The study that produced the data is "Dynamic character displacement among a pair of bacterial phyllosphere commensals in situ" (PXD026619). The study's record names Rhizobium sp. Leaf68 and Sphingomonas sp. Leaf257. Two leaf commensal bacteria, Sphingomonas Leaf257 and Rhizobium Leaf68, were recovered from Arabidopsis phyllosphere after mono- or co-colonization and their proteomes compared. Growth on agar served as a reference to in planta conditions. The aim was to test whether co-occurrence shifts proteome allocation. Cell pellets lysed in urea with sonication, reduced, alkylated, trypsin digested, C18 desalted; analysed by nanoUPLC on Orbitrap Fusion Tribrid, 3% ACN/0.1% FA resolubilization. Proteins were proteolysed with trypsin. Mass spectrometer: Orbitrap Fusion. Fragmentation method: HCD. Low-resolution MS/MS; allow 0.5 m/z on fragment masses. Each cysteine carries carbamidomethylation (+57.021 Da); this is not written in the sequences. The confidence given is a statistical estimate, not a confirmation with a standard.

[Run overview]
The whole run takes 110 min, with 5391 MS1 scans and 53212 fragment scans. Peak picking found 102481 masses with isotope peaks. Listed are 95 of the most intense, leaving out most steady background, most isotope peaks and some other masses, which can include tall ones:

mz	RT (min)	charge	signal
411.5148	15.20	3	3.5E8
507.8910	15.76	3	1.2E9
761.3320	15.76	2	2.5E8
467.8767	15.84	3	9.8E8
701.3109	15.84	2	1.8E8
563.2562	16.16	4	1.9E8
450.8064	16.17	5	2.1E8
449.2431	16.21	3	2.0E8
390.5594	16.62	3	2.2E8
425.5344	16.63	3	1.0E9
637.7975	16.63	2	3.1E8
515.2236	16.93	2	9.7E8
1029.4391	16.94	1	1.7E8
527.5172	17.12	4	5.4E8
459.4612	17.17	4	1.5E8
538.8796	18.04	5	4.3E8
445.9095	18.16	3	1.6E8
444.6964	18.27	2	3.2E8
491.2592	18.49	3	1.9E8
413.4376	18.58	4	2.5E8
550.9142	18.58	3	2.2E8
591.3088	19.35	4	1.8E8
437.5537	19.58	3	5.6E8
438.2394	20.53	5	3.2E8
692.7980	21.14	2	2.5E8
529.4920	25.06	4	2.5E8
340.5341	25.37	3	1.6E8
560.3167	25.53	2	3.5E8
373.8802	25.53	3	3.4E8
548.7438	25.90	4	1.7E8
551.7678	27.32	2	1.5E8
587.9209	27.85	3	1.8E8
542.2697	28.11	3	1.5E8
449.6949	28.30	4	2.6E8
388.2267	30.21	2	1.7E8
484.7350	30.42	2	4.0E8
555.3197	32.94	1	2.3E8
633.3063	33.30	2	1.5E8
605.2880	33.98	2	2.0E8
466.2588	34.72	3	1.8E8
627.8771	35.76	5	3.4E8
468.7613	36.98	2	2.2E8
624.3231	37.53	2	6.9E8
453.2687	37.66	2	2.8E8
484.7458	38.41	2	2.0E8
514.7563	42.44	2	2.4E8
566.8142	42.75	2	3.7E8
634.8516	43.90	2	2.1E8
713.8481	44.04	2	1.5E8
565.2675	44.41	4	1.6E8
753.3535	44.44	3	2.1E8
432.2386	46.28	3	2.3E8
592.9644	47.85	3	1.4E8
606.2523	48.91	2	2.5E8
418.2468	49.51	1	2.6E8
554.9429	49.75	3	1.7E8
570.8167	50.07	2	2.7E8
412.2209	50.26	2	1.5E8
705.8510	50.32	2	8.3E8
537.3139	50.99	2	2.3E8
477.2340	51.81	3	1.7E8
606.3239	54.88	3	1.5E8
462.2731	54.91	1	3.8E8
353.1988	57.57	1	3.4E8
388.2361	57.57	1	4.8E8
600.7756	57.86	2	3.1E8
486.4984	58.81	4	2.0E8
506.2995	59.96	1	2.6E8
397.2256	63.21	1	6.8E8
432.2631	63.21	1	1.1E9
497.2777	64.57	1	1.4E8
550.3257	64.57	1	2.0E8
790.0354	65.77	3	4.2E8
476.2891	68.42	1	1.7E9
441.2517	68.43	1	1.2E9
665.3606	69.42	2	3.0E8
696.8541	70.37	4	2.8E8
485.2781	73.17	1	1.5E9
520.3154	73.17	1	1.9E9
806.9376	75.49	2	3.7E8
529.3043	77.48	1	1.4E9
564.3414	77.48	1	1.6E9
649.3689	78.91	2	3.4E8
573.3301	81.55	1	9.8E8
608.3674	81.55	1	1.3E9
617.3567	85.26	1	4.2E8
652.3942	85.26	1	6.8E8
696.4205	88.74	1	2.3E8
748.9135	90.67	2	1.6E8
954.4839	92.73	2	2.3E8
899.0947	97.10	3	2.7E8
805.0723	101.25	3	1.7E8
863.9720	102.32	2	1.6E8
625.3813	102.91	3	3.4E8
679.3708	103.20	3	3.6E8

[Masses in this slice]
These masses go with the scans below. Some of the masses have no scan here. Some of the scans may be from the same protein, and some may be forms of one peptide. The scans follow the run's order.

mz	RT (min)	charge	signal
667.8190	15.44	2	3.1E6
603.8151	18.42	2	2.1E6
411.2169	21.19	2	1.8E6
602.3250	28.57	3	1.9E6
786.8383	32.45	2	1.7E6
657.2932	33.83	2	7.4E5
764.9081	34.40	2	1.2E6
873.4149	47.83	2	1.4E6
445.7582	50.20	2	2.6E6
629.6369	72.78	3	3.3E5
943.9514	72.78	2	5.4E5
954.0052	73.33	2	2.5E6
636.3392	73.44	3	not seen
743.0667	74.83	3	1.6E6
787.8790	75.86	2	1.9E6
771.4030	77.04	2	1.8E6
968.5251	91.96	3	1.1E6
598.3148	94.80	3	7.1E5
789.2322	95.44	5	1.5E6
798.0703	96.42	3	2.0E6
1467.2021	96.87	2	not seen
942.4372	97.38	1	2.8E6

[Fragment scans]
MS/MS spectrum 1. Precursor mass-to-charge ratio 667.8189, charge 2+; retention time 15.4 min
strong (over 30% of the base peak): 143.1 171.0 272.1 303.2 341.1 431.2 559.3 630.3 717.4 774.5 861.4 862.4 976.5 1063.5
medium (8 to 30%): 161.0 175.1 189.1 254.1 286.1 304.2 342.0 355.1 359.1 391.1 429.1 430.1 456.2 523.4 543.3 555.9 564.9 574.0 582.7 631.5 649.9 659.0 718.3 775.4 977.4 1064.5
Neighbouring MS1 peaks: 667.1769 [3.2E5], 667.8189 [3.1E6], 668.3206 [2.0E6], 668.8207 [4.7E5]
Potential peptides:
* GITSDSGSAQQGAR	0.99
Fragment matches: a2 at 143.1 | b2 at 171.0 | y1 at 175.1 | b3-H2O at 254.1 | b3 at 272.1 | y3-NH3 at 286.1 | y3 at 303.2 | b4-H2O at 341.1 | b4 or y7²⁺ at 359.1 | y4 at 431.2 | b5-H2O at 456.2 | y11-H2O²⁺ at 523.4 | b6-H2O at 543.3 | y5 at 559.3 | y12-H2O²⁺ at 574.0 | y6 at 630.3 | y6 iso1 at 631.5 | parent-H2O²⁺ at 659.0 | y7 at 717.4 | y7 iso1 at 718.3 | y8 at 774.5 | y8 iso1 at 775.4 | y9 at 861.4 | y9 iso1 at 862.4 | y10 at 976.5 | y10 iso1 at 977.4 | y11 at 1063.5 | y11 iso1 at 1064.5

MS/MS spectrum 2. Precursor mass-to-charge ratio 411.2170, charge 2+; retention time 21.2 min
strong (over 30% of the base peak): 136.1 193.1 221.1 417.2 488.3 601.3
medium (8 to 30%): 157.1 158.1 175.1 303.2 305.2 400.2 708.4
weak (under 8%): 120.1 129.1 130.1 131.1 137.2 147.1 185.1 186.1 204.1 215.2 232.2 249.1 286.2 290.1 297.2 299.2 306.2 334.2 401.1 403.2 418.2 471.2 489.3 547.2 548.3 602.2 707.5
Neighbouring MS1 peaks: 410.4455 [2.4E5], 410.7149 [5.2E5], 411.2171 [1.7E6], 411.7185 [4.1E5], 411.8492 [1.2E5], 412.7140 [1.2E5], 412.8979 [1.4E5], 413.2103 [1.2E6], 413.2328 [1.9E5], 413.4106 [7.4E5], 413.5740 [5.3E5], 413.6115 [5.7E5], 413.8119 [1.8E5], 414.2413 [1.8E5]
Potential peptides:
* GYLANAGR	0.99
Fragment matches: Imm-Y at 136.1 | y1-H2O at 157.1 | y1 at 175.1 | a2 at 193.1 | y2-NH3 at 215.2 | b2 at 221.1 | y2 at 232.2 | y3-NH3 at 286.2 | y3 at 303.2 | b3 at 334.2 | y4-NH3 at 400.2 | y4-NH3 iso1 at 401.1 | y4 at 417.2 | y4 iso1 at 418.2 | y5-NH3 at 471.2 | y5 at 488.3 | y5 iso1 at 489.3 | y6 at 601.3 | y6 iso1 at 602.2

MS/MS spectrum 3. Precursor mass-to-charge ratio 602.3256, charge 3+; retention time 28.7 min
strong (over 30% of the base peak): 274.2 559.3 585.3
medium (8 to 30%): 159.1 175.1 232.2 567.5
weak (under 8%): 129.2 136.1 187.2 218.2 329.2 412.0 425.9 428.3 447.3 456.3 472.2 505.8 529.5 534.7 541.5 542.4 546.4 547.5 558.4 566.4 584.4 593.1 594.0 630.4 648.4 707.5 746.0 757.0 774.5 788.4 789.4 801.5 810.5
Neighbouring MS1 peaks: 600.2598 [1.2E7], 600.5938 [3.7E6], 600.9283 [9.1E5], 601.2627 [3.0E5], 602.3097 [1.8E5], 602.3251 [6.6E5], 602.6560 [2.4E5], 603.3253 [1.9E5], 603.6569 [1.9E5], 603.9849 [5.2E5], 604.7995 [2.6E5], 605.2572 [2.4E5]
Potential peptides: no reliable match

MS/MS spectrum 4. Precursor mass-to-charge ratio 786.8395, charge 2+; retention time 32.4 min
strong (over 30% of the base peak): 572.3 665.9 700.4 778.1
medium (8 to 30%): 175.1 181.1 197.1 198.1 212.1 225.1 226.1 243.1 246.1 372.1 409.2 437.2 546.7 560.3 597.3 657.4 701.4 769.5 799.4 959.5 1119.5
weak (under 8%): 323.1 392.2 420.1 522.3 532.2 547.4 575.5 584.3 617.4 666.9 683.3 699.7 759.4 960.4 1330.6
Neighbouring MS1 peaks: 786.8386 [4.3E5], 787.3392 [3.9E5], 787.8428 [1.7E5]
Potential peptides:
* QNPNCCVQYYAR	0.99
Fragment matches: y1 at 175.1 | b2-H2O at 225.1 | b2-NH3 at 226.1 | b2 at 243.1 | y2 at 246.1 | b3-NH3 at 323.1 | y3-NH3 at 392.2 | y3 at 409.2 | b4-NH3 at 437.2 | y8²⁺ at 560.3 | y4 at 572.3 | b5-NH3 at 597.3 | y9²⁺ at 617.4 | y10²⁺ at 665.9 | y5-NH3 at 683.3 | y5 at 700.4 | y5 iso1 at 701.4 | parent-H2O²⁺ at 778.1 | y6 at 799.4 | y7 at 959.5 | y7 iso1 at 960.4 | y8 at 1119.5 | y10 at 1330.6

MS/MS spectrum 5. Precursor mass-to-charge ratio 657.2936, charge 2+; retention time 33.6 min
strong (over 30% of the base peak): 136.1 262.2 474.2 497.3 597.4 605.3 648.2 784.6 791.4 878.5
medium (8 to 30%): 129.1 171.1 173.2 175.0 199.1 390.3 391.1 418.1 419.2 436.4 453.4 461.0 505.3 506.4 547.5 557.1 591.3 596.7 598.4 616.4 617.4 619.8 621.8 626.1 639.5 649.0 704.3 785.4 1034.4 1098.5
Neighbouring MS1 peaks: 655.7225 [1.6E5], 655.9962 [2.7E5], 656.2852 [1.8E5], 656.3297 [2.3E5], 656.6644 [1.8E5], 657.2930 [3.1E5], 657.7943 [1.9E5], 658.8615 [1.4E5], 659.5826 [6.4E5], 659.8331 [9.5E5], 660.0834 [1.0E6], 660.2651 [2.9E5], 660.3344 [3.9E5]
Potential peptides:
* QSGYSSVMPDSR	0.99
Fragment matches: Imm-Y at 136.1 | y1 at 175.0 | b2-NH3 at 199.1 | y2 at 262.2 | b4-H2O at 418.1 | b4-NH3 at 419.2 | b4 at 436.4 | y4 at 474.2 | b5-H2O at 505.3 | b5-NH3 at 506.4 | y5 at 605.3 | parent-H2O²⁺ at 648.2 | y6 at 704.3 | y7 at 791.4 | y8 at 878.5 | b10-H2O at 1034.4 | y10 at 1098.5

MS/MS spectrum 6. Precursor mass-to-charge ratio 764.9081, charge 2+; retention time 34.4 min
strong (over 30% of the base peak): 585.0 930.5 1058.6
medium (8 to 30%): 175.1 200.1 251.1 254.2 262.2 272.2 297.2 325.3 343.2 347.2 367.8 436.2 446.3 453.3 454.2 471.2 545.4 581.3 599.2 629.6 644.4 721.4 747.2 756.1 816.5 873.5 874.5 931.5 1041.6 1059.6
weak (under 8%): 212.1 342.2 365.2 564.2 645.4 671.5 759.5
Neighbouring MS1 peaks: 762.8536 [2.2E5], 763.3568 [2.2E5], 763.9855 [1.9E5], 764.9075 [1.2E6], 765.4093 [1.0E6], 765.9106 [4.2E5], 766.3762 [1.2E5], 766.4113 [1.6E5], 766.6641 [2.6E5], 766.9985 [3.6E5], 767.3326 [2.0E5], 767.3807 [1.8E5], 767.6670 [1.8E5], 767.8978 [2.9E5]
Potential peptides:
* LGTAQQGGGDVVVTAR	0.99
Fragment matches: y1 at 175.1 | b3-H2O at 254.2 | b3 at 272.2 | b4-H2O at 325.3 | b4 at 343.2 | y3 at 347.2 | y4 at 446.3 | b5-H2O at 453.3 | b5 at 471.2 | y5 at 545.4 | b6-H2O at 581.3 | y12-H2O²⁺ at 585.0 | b6 at 599.2 | y13²⁺ at 629.6 | y6 at 644.4 | y6 iso1 at 645.4 | parent-H2O²⁺ at 756.1 | y7 at 759.5 | y8 at 816.5 | y9 at 873.5 | y9 iso1 at 874.5 | y10 at 930.5 | y10 iso1 at 931.5 | y11-NH3 at 1041.6 | y11 at 1058.6 | y11 iso1 at 1059.6

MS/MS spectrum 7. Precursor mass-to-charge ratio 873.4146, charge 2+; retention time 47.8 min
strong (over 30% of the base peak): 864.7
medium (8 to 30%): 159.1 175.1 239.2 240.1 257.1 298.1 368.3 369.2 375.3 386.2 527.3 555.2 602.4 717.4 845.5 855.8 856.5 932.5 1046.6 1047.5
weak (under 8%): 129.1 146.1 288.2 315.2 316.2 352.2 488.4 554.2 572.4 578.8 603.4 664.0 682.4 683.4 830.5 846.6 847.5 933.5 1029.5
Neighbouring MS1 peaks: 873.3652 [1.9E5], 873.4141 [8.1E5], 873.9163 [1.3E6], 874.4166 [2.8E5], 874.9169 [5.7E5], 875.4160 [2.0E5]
Potential peptides:
* QQEWQNSQDNLSLR	0.99
Fragment matches: Imm-W at 159.1 | y1 at 175.1 | b2-H2O at 239.2 | b2-NH3 at 240.1 | b2 at 257.1 | y2 at 288.2 | b3-H2O at 368.3 | b3-NH3 at 369.2 | y3 at 375.3 | b3 at 386.2 | y4 at 488.4 | b4-H2O at 554.2 | b4-NH3 at 555.2 | b4 at 572.4 | y10-H2O²⁺ at 578.8 | y5 at 602.4 | y5 iso1 at 603.4 | b5-H2O at 682.4 | y6 at 717.4 | y7 at 845.5 | y7 iso1 at 846.6 | parent-H2O²⁺ at 864.7 | y8 at 932.5 | y8 iso1 at 933.5 | y9 at 1046.6 | y9 iso1 at 1047.5

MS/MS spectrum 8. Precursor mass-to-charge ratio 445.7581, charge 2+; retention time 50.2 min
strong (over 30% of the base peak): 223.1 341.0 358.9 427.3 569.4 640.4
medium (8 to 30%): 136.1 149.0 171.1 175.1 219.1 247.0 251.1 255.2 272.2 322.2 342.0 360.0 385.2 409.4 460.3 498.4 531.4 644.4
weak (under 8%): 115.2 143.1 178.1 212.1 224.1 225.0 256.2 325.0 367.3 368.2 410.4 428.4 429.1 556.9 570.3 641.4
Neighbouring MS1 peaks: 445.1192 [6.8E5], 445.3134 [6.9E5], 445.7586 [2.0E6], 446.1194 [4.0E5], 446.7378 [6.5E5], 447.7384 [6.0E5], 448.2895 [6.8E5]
Potential peptides:
* SYAAILPR	0.99
Fragment matches: Imm-Y at 136.1 | y1 at 175.1 | a2 at 223.1 | b2 at 251.1 | y2-NH3 at 255.2 | y2 at 272.2 | b3 at 322.2 | y3-H2O at 367.3 | y3 at 385.2 | y4 at 498.4 | y5 at 569.4 | y5 iso1 at 570.3 | y6 at 640.4 | y6 iso1 at 641.4

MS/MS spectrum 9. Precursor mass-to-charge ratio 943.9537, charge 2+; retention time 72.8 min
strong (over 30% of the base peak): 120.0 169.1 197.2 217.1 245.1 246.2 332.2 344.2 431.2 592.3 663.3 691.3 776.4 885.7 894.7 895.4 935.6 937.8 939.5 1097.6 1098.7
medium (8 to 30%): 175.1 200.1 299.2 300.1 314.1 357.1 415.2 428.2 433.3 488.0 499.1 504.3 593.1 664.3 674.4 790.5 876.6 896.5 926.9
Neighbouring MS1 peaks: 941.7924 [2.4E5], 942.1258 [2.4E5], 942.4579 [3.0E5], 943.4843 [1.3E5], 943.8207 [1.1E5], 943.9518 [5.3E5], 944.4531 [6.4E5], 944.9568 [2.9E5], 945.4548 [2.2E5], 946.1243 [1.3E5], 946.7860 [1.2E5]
Potential peptides:
* VPFSTEEGTYLACSVAR	0.99
Fragment matches: Imm-F at 120.0 | a2 at 169.1 | y1 at 175.1 | b2 at 197.2 | y2 at 246.2 | b3 at 344.2 | y4-NH3 at 415.2 | b4 at 431.2 | a5 at 504.3 | y5 at 592.3 | y6 at 663.3 | y6 iso1 at 664.3 | y7 at 776.4 | b7 at 790.5 | y16²⁺ at 894.7 | y8 at 939.5 | y10 at 1097.6 | y10 iso1 at 1098.7

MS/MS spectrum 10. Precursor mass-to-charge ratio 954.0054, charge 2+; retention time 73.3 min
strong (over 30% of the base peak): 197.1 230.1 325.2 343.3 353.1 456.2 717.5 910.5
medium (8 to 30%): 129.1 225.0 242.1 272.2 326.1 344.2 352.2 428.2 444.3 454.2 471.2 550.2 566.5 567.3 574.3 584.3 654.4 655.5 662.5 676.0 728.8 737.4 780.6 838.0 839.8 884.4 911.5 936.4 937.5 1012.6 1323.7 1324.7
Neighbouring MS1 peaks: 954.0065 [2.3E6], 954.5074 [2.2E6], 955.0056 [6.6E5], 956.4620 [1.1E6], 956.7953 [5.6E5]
Potential peptides:
* LTQIQPTLQFYSTNPR	0.99
Fragment matches: b2-H2O at 197.1 | y2 at 272.2 | b3-H2O at 325.2 | b3 at 343.3 | a4 at 428.2 | b4 at 456.2 | b5-H2O at 566.5 | y5 at 574.3 | b5 at 584.3 | y11²⁺ at 662.5 | y12-H2O²⁺ at 717.5 | y6 at 737.4 | y14-H2O²⁺ at 838.0 | y7 at 884.4 | y8 at 1012.6 | y11 at 1323.7 | y11 iso1 at 1324.7

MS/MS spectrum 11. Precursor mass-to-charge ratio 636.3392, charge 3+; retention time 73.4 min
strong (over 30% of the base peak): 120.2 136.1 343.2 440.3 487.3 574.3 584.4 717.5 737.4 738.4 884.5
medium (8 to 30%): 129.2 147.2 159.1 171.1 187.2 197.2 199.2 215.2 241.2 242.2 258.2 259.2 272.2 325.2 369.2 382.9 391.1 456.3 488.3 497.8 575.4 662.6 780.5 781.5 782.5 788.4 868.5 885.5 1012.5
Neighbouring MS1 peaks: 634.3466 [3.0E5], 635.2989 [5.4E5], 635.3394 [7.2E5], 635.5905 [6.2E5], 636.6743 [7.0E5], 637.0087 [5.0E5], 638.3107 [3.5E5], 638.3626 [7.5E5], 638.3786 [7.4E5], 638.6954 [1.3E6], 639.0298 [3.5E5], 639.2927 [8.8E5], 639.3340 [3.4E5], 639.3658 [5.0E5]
The same neutral mass as scan 10, in a different charge state and at about the same time. Recurring here: that scan's b4, b5, y2, y5, y6, y7, y8 and y11²⁺.
Potential peptides:
* LTQIQPTLQFYSTNPR	0.99
Fragment matches: Imm-F at 120.2 | Imm-Y at 136.1 | a2 at 187.2 | b2-H2O at 197.2 | b2 at 215.2 | y2 at 272.2 | b3-H2O at 325.2 | b3 at 343.2 | y3-NH3 or y6²⁺ at 369.2 | b4 at 456.3 | y4 at 487.3 | y8-H2O²⁺ at 497.8 | y5 at 574.3 | y5 iso1 at 575.4 | b5 at 584.4 | y11²⁺ at 662.6 | y12-H2O²⁺ at 717.5 | y6 at 737.4 | y6 iso1 at 738.4 | y7 at 884.5 | y7 iso1 at 885.5 | y8 at 1012.5

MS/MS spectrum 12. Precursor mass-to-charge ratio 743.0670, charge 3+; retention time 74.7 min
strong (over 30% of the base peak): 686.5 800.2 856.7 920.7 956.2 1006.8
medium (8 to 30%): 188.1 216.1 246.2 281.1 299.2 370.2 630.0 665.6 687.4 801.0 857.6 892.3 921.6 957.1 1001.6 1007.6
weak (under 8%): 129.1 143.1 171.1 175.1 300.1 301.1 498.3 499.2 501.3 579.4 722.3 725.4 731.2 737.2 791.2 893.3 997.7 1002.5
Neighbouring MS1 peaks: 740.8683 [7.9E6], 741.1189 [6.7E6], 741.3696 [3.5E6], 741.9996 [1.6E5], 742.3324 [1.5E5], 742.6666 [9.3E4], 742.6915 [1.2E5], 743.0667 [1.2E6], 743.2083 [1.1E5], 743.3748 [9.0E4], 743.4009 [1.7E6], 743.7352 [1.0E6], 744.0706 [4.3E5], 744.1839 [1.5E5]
Potential peptides:
* NTTAGAINIITRPPSFTPEAR	0.99
Fragment matches: y1 at 175.1 | a2 or y3²⁺ at 188.1 | b2 at 216.1 | y2 at 246.2 | b3-H2O at 299.2 | b4-H2O at 370.2 | b6-H2O at 498.3 | y9²⁺ at 501.3 | y10²⁺ at 579.4 | y11²⁺ at 630.0 | y19-H2O³⁺ at 665.6 | y12²⁺ at 686.5 | b8-H2O at 725.4 | parent-H2O³⁺ at 737.2 | y14²⁺ at 800.2 | y15²⁺ at 856.7 | y16²⁺ at 892.3 | y17²⁺ at 920.7 | y18²⁺ at 956.2 | y19-H2O²⁺ at 997.7 | y9 at 1001.6 | y9 iso1 at 1002.5 | y19²⁺ at 1006.8

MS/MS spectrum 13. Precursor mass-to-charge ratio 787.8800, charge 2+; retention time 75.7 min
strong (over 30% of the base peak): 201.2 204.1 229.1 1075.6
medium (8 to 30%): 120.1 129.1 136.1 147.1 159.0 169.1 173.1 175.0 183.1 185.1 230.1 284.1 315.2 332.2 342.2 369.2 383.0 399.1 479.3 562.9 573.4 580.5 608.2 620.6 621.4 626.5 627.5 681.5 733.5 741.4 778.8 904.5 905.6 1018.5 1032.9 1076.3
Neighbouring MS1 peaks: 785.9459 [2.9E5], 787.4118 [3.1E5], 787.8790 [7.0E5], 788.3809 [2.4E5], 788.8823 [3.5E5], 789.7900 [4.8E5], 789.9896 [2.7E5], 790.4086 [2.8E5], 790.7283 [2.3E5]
Potential peptides:
* VELSAGNYDFFQGK	0.99
Fragment matches: Imm-F at 120.1 | y1-H2O at 129.1 | Imm-Y at 136.1 | y1 at 147.1 | a2 at 201.2 | y2 at 204.1 | b2 at 229.1 | y3-NH3 at 315.2 | y3 at 332.2 | b3 at 342.2 | y4 at 479.3 | y5 at 626.5 | y6 at 741.4 | parent-H2O²⁺ at 778.8 | y7 at 904.5 | y8 at 1018.5 | y9 at 1075.6

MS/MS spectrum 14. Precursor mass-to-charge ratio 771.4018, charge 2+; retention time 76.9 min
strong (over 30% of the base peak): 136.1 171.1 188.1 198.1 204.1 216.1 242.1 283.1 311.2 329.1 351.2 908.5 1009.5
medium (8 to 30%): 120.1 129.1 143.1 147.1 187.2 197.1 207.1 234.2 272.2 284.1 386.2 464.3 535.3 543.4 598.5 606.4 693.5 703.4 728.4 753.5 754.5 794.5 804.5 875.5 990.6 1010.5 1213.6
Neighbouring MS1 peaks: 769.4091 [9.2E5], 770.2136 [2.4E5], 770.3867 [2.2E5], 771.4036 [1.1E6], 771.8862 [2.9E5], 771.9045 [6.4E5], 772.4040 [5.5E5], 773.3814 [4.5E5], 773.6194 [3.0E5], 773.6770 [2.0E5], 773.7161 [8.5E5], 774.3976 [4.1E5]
Potential peptides:
* NTIGFTNTSAALFGK	0.99
Fragment matches: Imm-F at 120.1 | y1-H2O at 129.1 | y1 at 147.1 | y2-NH3 at 187.2 | a2 at 188.1 | b2-H2O at 198.1 | y2 at 204.1 | b2 at 216.1 | b3-H2O at 311.2 | b3 at 329.1 | y3 at 351.2 | b4 at 386.2 | y4 at 464.3 | y5 at 535.3 | y12-H2O²⁺ at 598.5 | y6 at 606.4 | y7 at 693.5 | y8 at 794.5 | y9 at 908.5 | y10 at 1009.5 | y10 iso1 at 1010.5 | y12 at 1213.6

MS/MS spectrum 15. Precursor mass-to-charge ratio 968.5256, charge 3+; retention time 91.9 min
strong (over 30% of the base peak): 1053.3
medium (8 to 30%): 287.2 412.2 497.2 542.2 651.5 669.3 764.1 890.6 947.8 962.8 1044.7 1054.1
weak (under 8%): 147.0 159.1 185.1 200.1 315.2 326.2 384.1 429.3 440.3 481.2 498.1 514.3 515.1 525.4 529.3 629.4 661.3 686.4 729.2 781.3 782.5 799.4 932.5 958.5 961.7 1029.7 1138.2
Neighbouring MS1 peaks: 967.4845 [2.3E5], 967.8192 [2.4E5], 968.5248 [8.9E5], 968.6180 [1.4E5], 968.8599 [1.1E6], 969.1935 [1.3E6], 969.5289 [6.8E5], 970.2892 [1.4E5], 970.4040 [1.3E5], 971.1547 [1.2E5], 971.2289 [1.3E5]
Potential peptides:
* SGGINLSGLPLDAQNNPILATQTVRPEK	0.90
Fragment matches: y1 at 147.0 | a4 at 287.2 | b4 at 315.2 | b5-NH3 at 412.2 | a6 at 514.3 | y4 at 529.3 | b6 at 542.2 | b7 at 629.4 | b8-NH3 at 669.3 | b8 at 686.4 | b9-H2O at 781.3 | b9 at 799.4 | y16²⁺ at 890.6 | y17²⁺ at 947.8 | y8 at 958.5 | parent-H2O³⁺ at 962.8 | y9 at 1029.7 | y19²⁺ at 1053.3 | y21²⁺ at 1138.2

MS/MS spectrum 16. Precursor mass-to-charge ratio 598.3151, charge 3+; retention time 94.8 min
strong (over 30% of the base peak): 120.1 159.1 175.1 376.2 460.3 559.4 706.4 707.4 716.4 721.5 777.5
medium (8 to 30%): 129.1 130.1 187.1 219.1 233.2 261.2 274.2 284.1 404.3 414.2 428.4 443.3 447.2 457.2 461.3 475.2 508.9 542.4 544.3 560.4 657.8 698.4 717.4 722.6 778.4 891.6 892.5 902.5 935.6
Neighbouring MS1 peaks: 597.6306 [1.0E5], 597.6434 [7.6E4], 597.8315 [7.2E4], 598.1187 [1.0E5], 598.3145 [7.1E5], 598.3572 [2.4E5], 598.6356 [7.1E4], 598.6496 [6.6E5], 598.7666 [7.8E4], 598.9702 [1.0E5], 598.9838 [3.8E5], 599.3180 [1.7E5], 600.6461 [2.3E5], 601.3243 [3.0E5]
Potential peptides:
* AGFKAPGSWNAFVWVR	0.99
Fragment matches: Imm-F at 120.1 | b2 at 129.1 | Imm-W at 159.1 | y1 at 175.1 | y2 at 274.2 | b4 at 404.3 | b5-H2O at 457.2 | y3 at 460.3 | y3 iso1 at 461.3 | b5 at 475.2 | b10²⁺ at 508.9 | y4-NH3 at 542.4 | b11²⁺ or a6 at 544.3 | y4 at 559.4 | y4 iso1 at 560.4 | b8-H2O at 698.4 | y5 at 706.4 | y5 iso1 at 707.4 | b8 at 716.4 | b8 iso1 at 717.4 | y6 at 777.5 | y6 iso1 at 778.4 | y7 at 891.6 | y7 iso1 at 892.5 | b9 at 902.5

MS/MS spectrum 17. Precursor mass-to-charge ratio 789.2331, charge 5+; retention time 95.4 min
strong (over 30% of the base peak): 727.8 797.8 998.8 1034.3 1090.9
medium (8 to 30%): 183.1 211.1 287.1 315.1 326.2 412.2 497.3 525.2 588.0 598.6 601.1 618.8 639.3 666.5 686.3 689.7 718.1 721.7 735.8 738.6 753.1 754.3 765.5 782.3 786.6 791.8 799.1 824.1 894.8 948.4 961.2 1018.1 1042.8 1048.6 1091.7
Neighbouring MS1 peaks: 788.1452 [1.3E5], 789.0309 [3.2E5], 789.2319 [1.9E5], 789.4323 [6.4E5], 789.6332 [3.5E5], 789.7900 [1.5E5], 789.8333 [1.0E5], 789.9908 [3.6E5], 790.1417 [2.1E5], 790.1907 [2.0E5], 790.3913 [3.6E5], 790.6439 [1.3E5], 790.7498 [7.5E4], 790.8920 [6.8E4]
Potential peptides:
* SGGINLSGLPLDAQNNPILATQTVRPEKVNHFELGLK with an M+1 precursor	0.85
Fragment matches: a4 at 287.1 | b4 at 315.1 | b5-NH3 or y4-H2O at 412.2 | b6-NH3 at 525.2 | b8 at 686.3 | y19³⁺ at 727.8 | y20³⁺ at 765.5 | b9-NH3 at 782.3 | y21³⁺ at 797.8 | y16²⁺ at 948.4 | y17²⁺ at 998.8 | y18²⁺ at 1034.3 | y28³⁺ at 1048.6 | y19²⁺ at 1090.9

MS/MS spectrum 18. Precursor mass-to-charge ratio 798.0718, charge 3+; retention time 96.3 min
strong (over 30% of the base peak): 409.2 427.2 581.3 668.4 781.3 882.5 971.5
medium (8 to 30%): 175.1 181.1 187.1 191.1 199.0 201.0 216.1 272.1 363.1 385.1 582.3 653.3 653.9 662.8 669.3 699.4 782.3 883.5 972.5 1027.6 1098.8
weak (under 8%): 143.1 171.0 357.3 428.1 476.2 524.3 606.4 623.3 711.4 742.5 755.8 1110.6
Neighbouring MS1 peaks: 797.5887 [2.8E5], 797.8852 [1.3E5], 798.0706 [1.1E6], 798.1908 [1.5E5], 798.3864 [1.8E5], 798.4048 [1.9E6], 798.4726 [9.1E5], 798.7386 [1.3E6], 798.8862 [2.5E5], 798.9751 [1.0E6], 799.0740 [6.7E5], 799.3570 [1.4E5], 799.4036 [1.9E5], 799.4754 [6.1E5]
Potential peptides:
* SQFLWHATPTLDLTLSGDYAR	0.99
Fragment matches: y1 at 175.1 | b2-NH3 at 199.0 | b2 at 216.1 | b3 at 363.1 | y3 at 409.2 | b4 at 476.2 | y4 at 524.3 | y5 at 581.3 | y5 iso1 at 582.3 | y12-H2O²⁺ at 653.9 | y12²⁺ at 662.8 | y6 at 668.4 | y6 iso1 at 669.3 | b12²⁺ at 699.4 | y13²⁺ at 711.4 | b13²⁺ at 755.8 | y7 at 781.3 | y7 iso1 at 782.3 | y8 at 882.5 | y8 iso1 at 883.5 | b8 at 971.5 | b8 iso1 at 972.5 | y10 at 1110.6

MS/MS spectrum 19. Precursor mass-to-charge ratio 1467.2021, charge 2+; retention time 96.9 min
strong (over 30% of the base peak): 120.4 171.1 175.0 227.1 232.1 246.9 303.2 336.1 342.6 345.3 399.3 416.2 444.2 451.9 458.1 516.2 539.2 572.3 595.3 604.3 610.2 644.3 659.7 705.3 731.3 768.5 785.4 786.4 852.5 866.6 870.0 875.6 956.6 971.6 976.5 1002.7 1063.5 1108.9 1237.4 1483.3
Potential peptides:
* VFAPTGGQTGDYGYAELSGSPFSAEVLGR	0.90
Fragment matches: y1 at 175.0 | y2 at 232.1 | y3 at 345.3 | y4 at 444.2 | b5 at 516.2 | y6 at 644.3 | y7 at 731.3

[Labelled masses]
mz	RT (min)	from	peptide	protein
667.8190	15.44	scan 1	GITSDSGSAQQGAR	TonB-dependent receptor (A0ABU5LRM5)
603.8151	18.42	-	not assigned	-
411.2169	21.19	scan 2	GYLANAGR	TonB-dependent receptor (A0ABU5LP39)
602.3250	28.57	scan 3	not assigned	-
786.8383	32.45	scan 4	QNPNCCVQYYAR	TonB-dependent receptor (A0ABU5LP39)
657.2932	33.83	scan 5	QSGYSSVMPDSR	TonB-dependent receptor (A0ABU5LRM5)
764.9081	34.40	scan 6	LGTAQQGGGDVVVTAR	TonB-dependent receptor (A0ABU5LP39)
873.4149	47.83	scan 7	QQEWQNSQDNLSLR	TonB-dependent receptor (A0ABU5LP39)
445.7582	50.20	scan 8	SYAAILPR	TonB-dependent receptor (A0ABU5LRM5)
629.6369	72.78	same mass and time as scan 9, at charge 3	VPFSTEEGTYLACSVAR	TonB-dependent receptor (A0ABU5LRM5)
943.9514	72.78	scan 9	VPFSTEEGTYLACSVAR	TonB-dependent receptor (A0ABU5LRM5)
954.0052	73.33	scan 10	LTQIQPTLQFYSTNPR	TonB-dependent receptor (A0ABU5LP39)
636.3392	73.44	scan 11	LTQIQPTLQFYSTNPR	TonB-dependent receptor (A0ABU5LP39)
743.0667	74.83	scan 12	NTTAGAINIITRPPSFTPEAR	TonB-dependent receptor (A0ABU5LP39)
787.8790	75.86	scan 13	VELSAGNYDFFQGK	TonB-dependent receptor (A0ABU5LP39)
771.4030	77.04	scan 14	NTIGFTNTSAALFGK	TonB-dependent receptor (A0ABU5LP39)
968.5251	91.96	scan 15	SGGINLSGLPLDAQNNPILATQTVRPEK	TonB-dependent receptor (A0ABU5LP39)
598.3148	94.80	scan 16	AGFKAPGSWNAFVWVR	TonB-dependent receptor (A0ABU5LP39)
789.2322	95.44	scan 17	SGGINLSGLPLDAQNNPILATQTVRPEKVNHFELGLK with an M+1 precursor	TonB-dependent receptor (A0ABU5LP39)
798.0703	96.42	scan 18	SQFLWHATPTLDLTLSGDYAR	TonB-dependent receptor (A0ABU5LP39)
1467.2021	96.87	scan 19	VFAPTGGQTGDYGYAELSGSPFSAEVLGR	TonB-dependent receptor (A0ABU5LRM5)
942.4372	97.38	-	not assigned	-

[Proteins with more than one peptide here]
- Scans 1, 5, 8, 9 and 19: 5 peptides of TonB-dependent receptor (N4G62_11120, A0ABU5LRM5, Sphingomonas sanguinis). These scans cover residues 104-117, 280-308, 400-416, 503-514 and 541-548 of its 807 residues.
- Scans 2, 4, 6, 7, 10, 11, 12, 13, 14, 15, 16, 17 and 18: 12 peptides of TonB-dependent receptor (N4G62_06605, A0ABU5LP39, Sphingomonas sanguinis). These scans cover residues 39-54, 86-101, 164-198, 230-276, 438-452, 539-575, 611-618 and 759-774 of its 813 residues.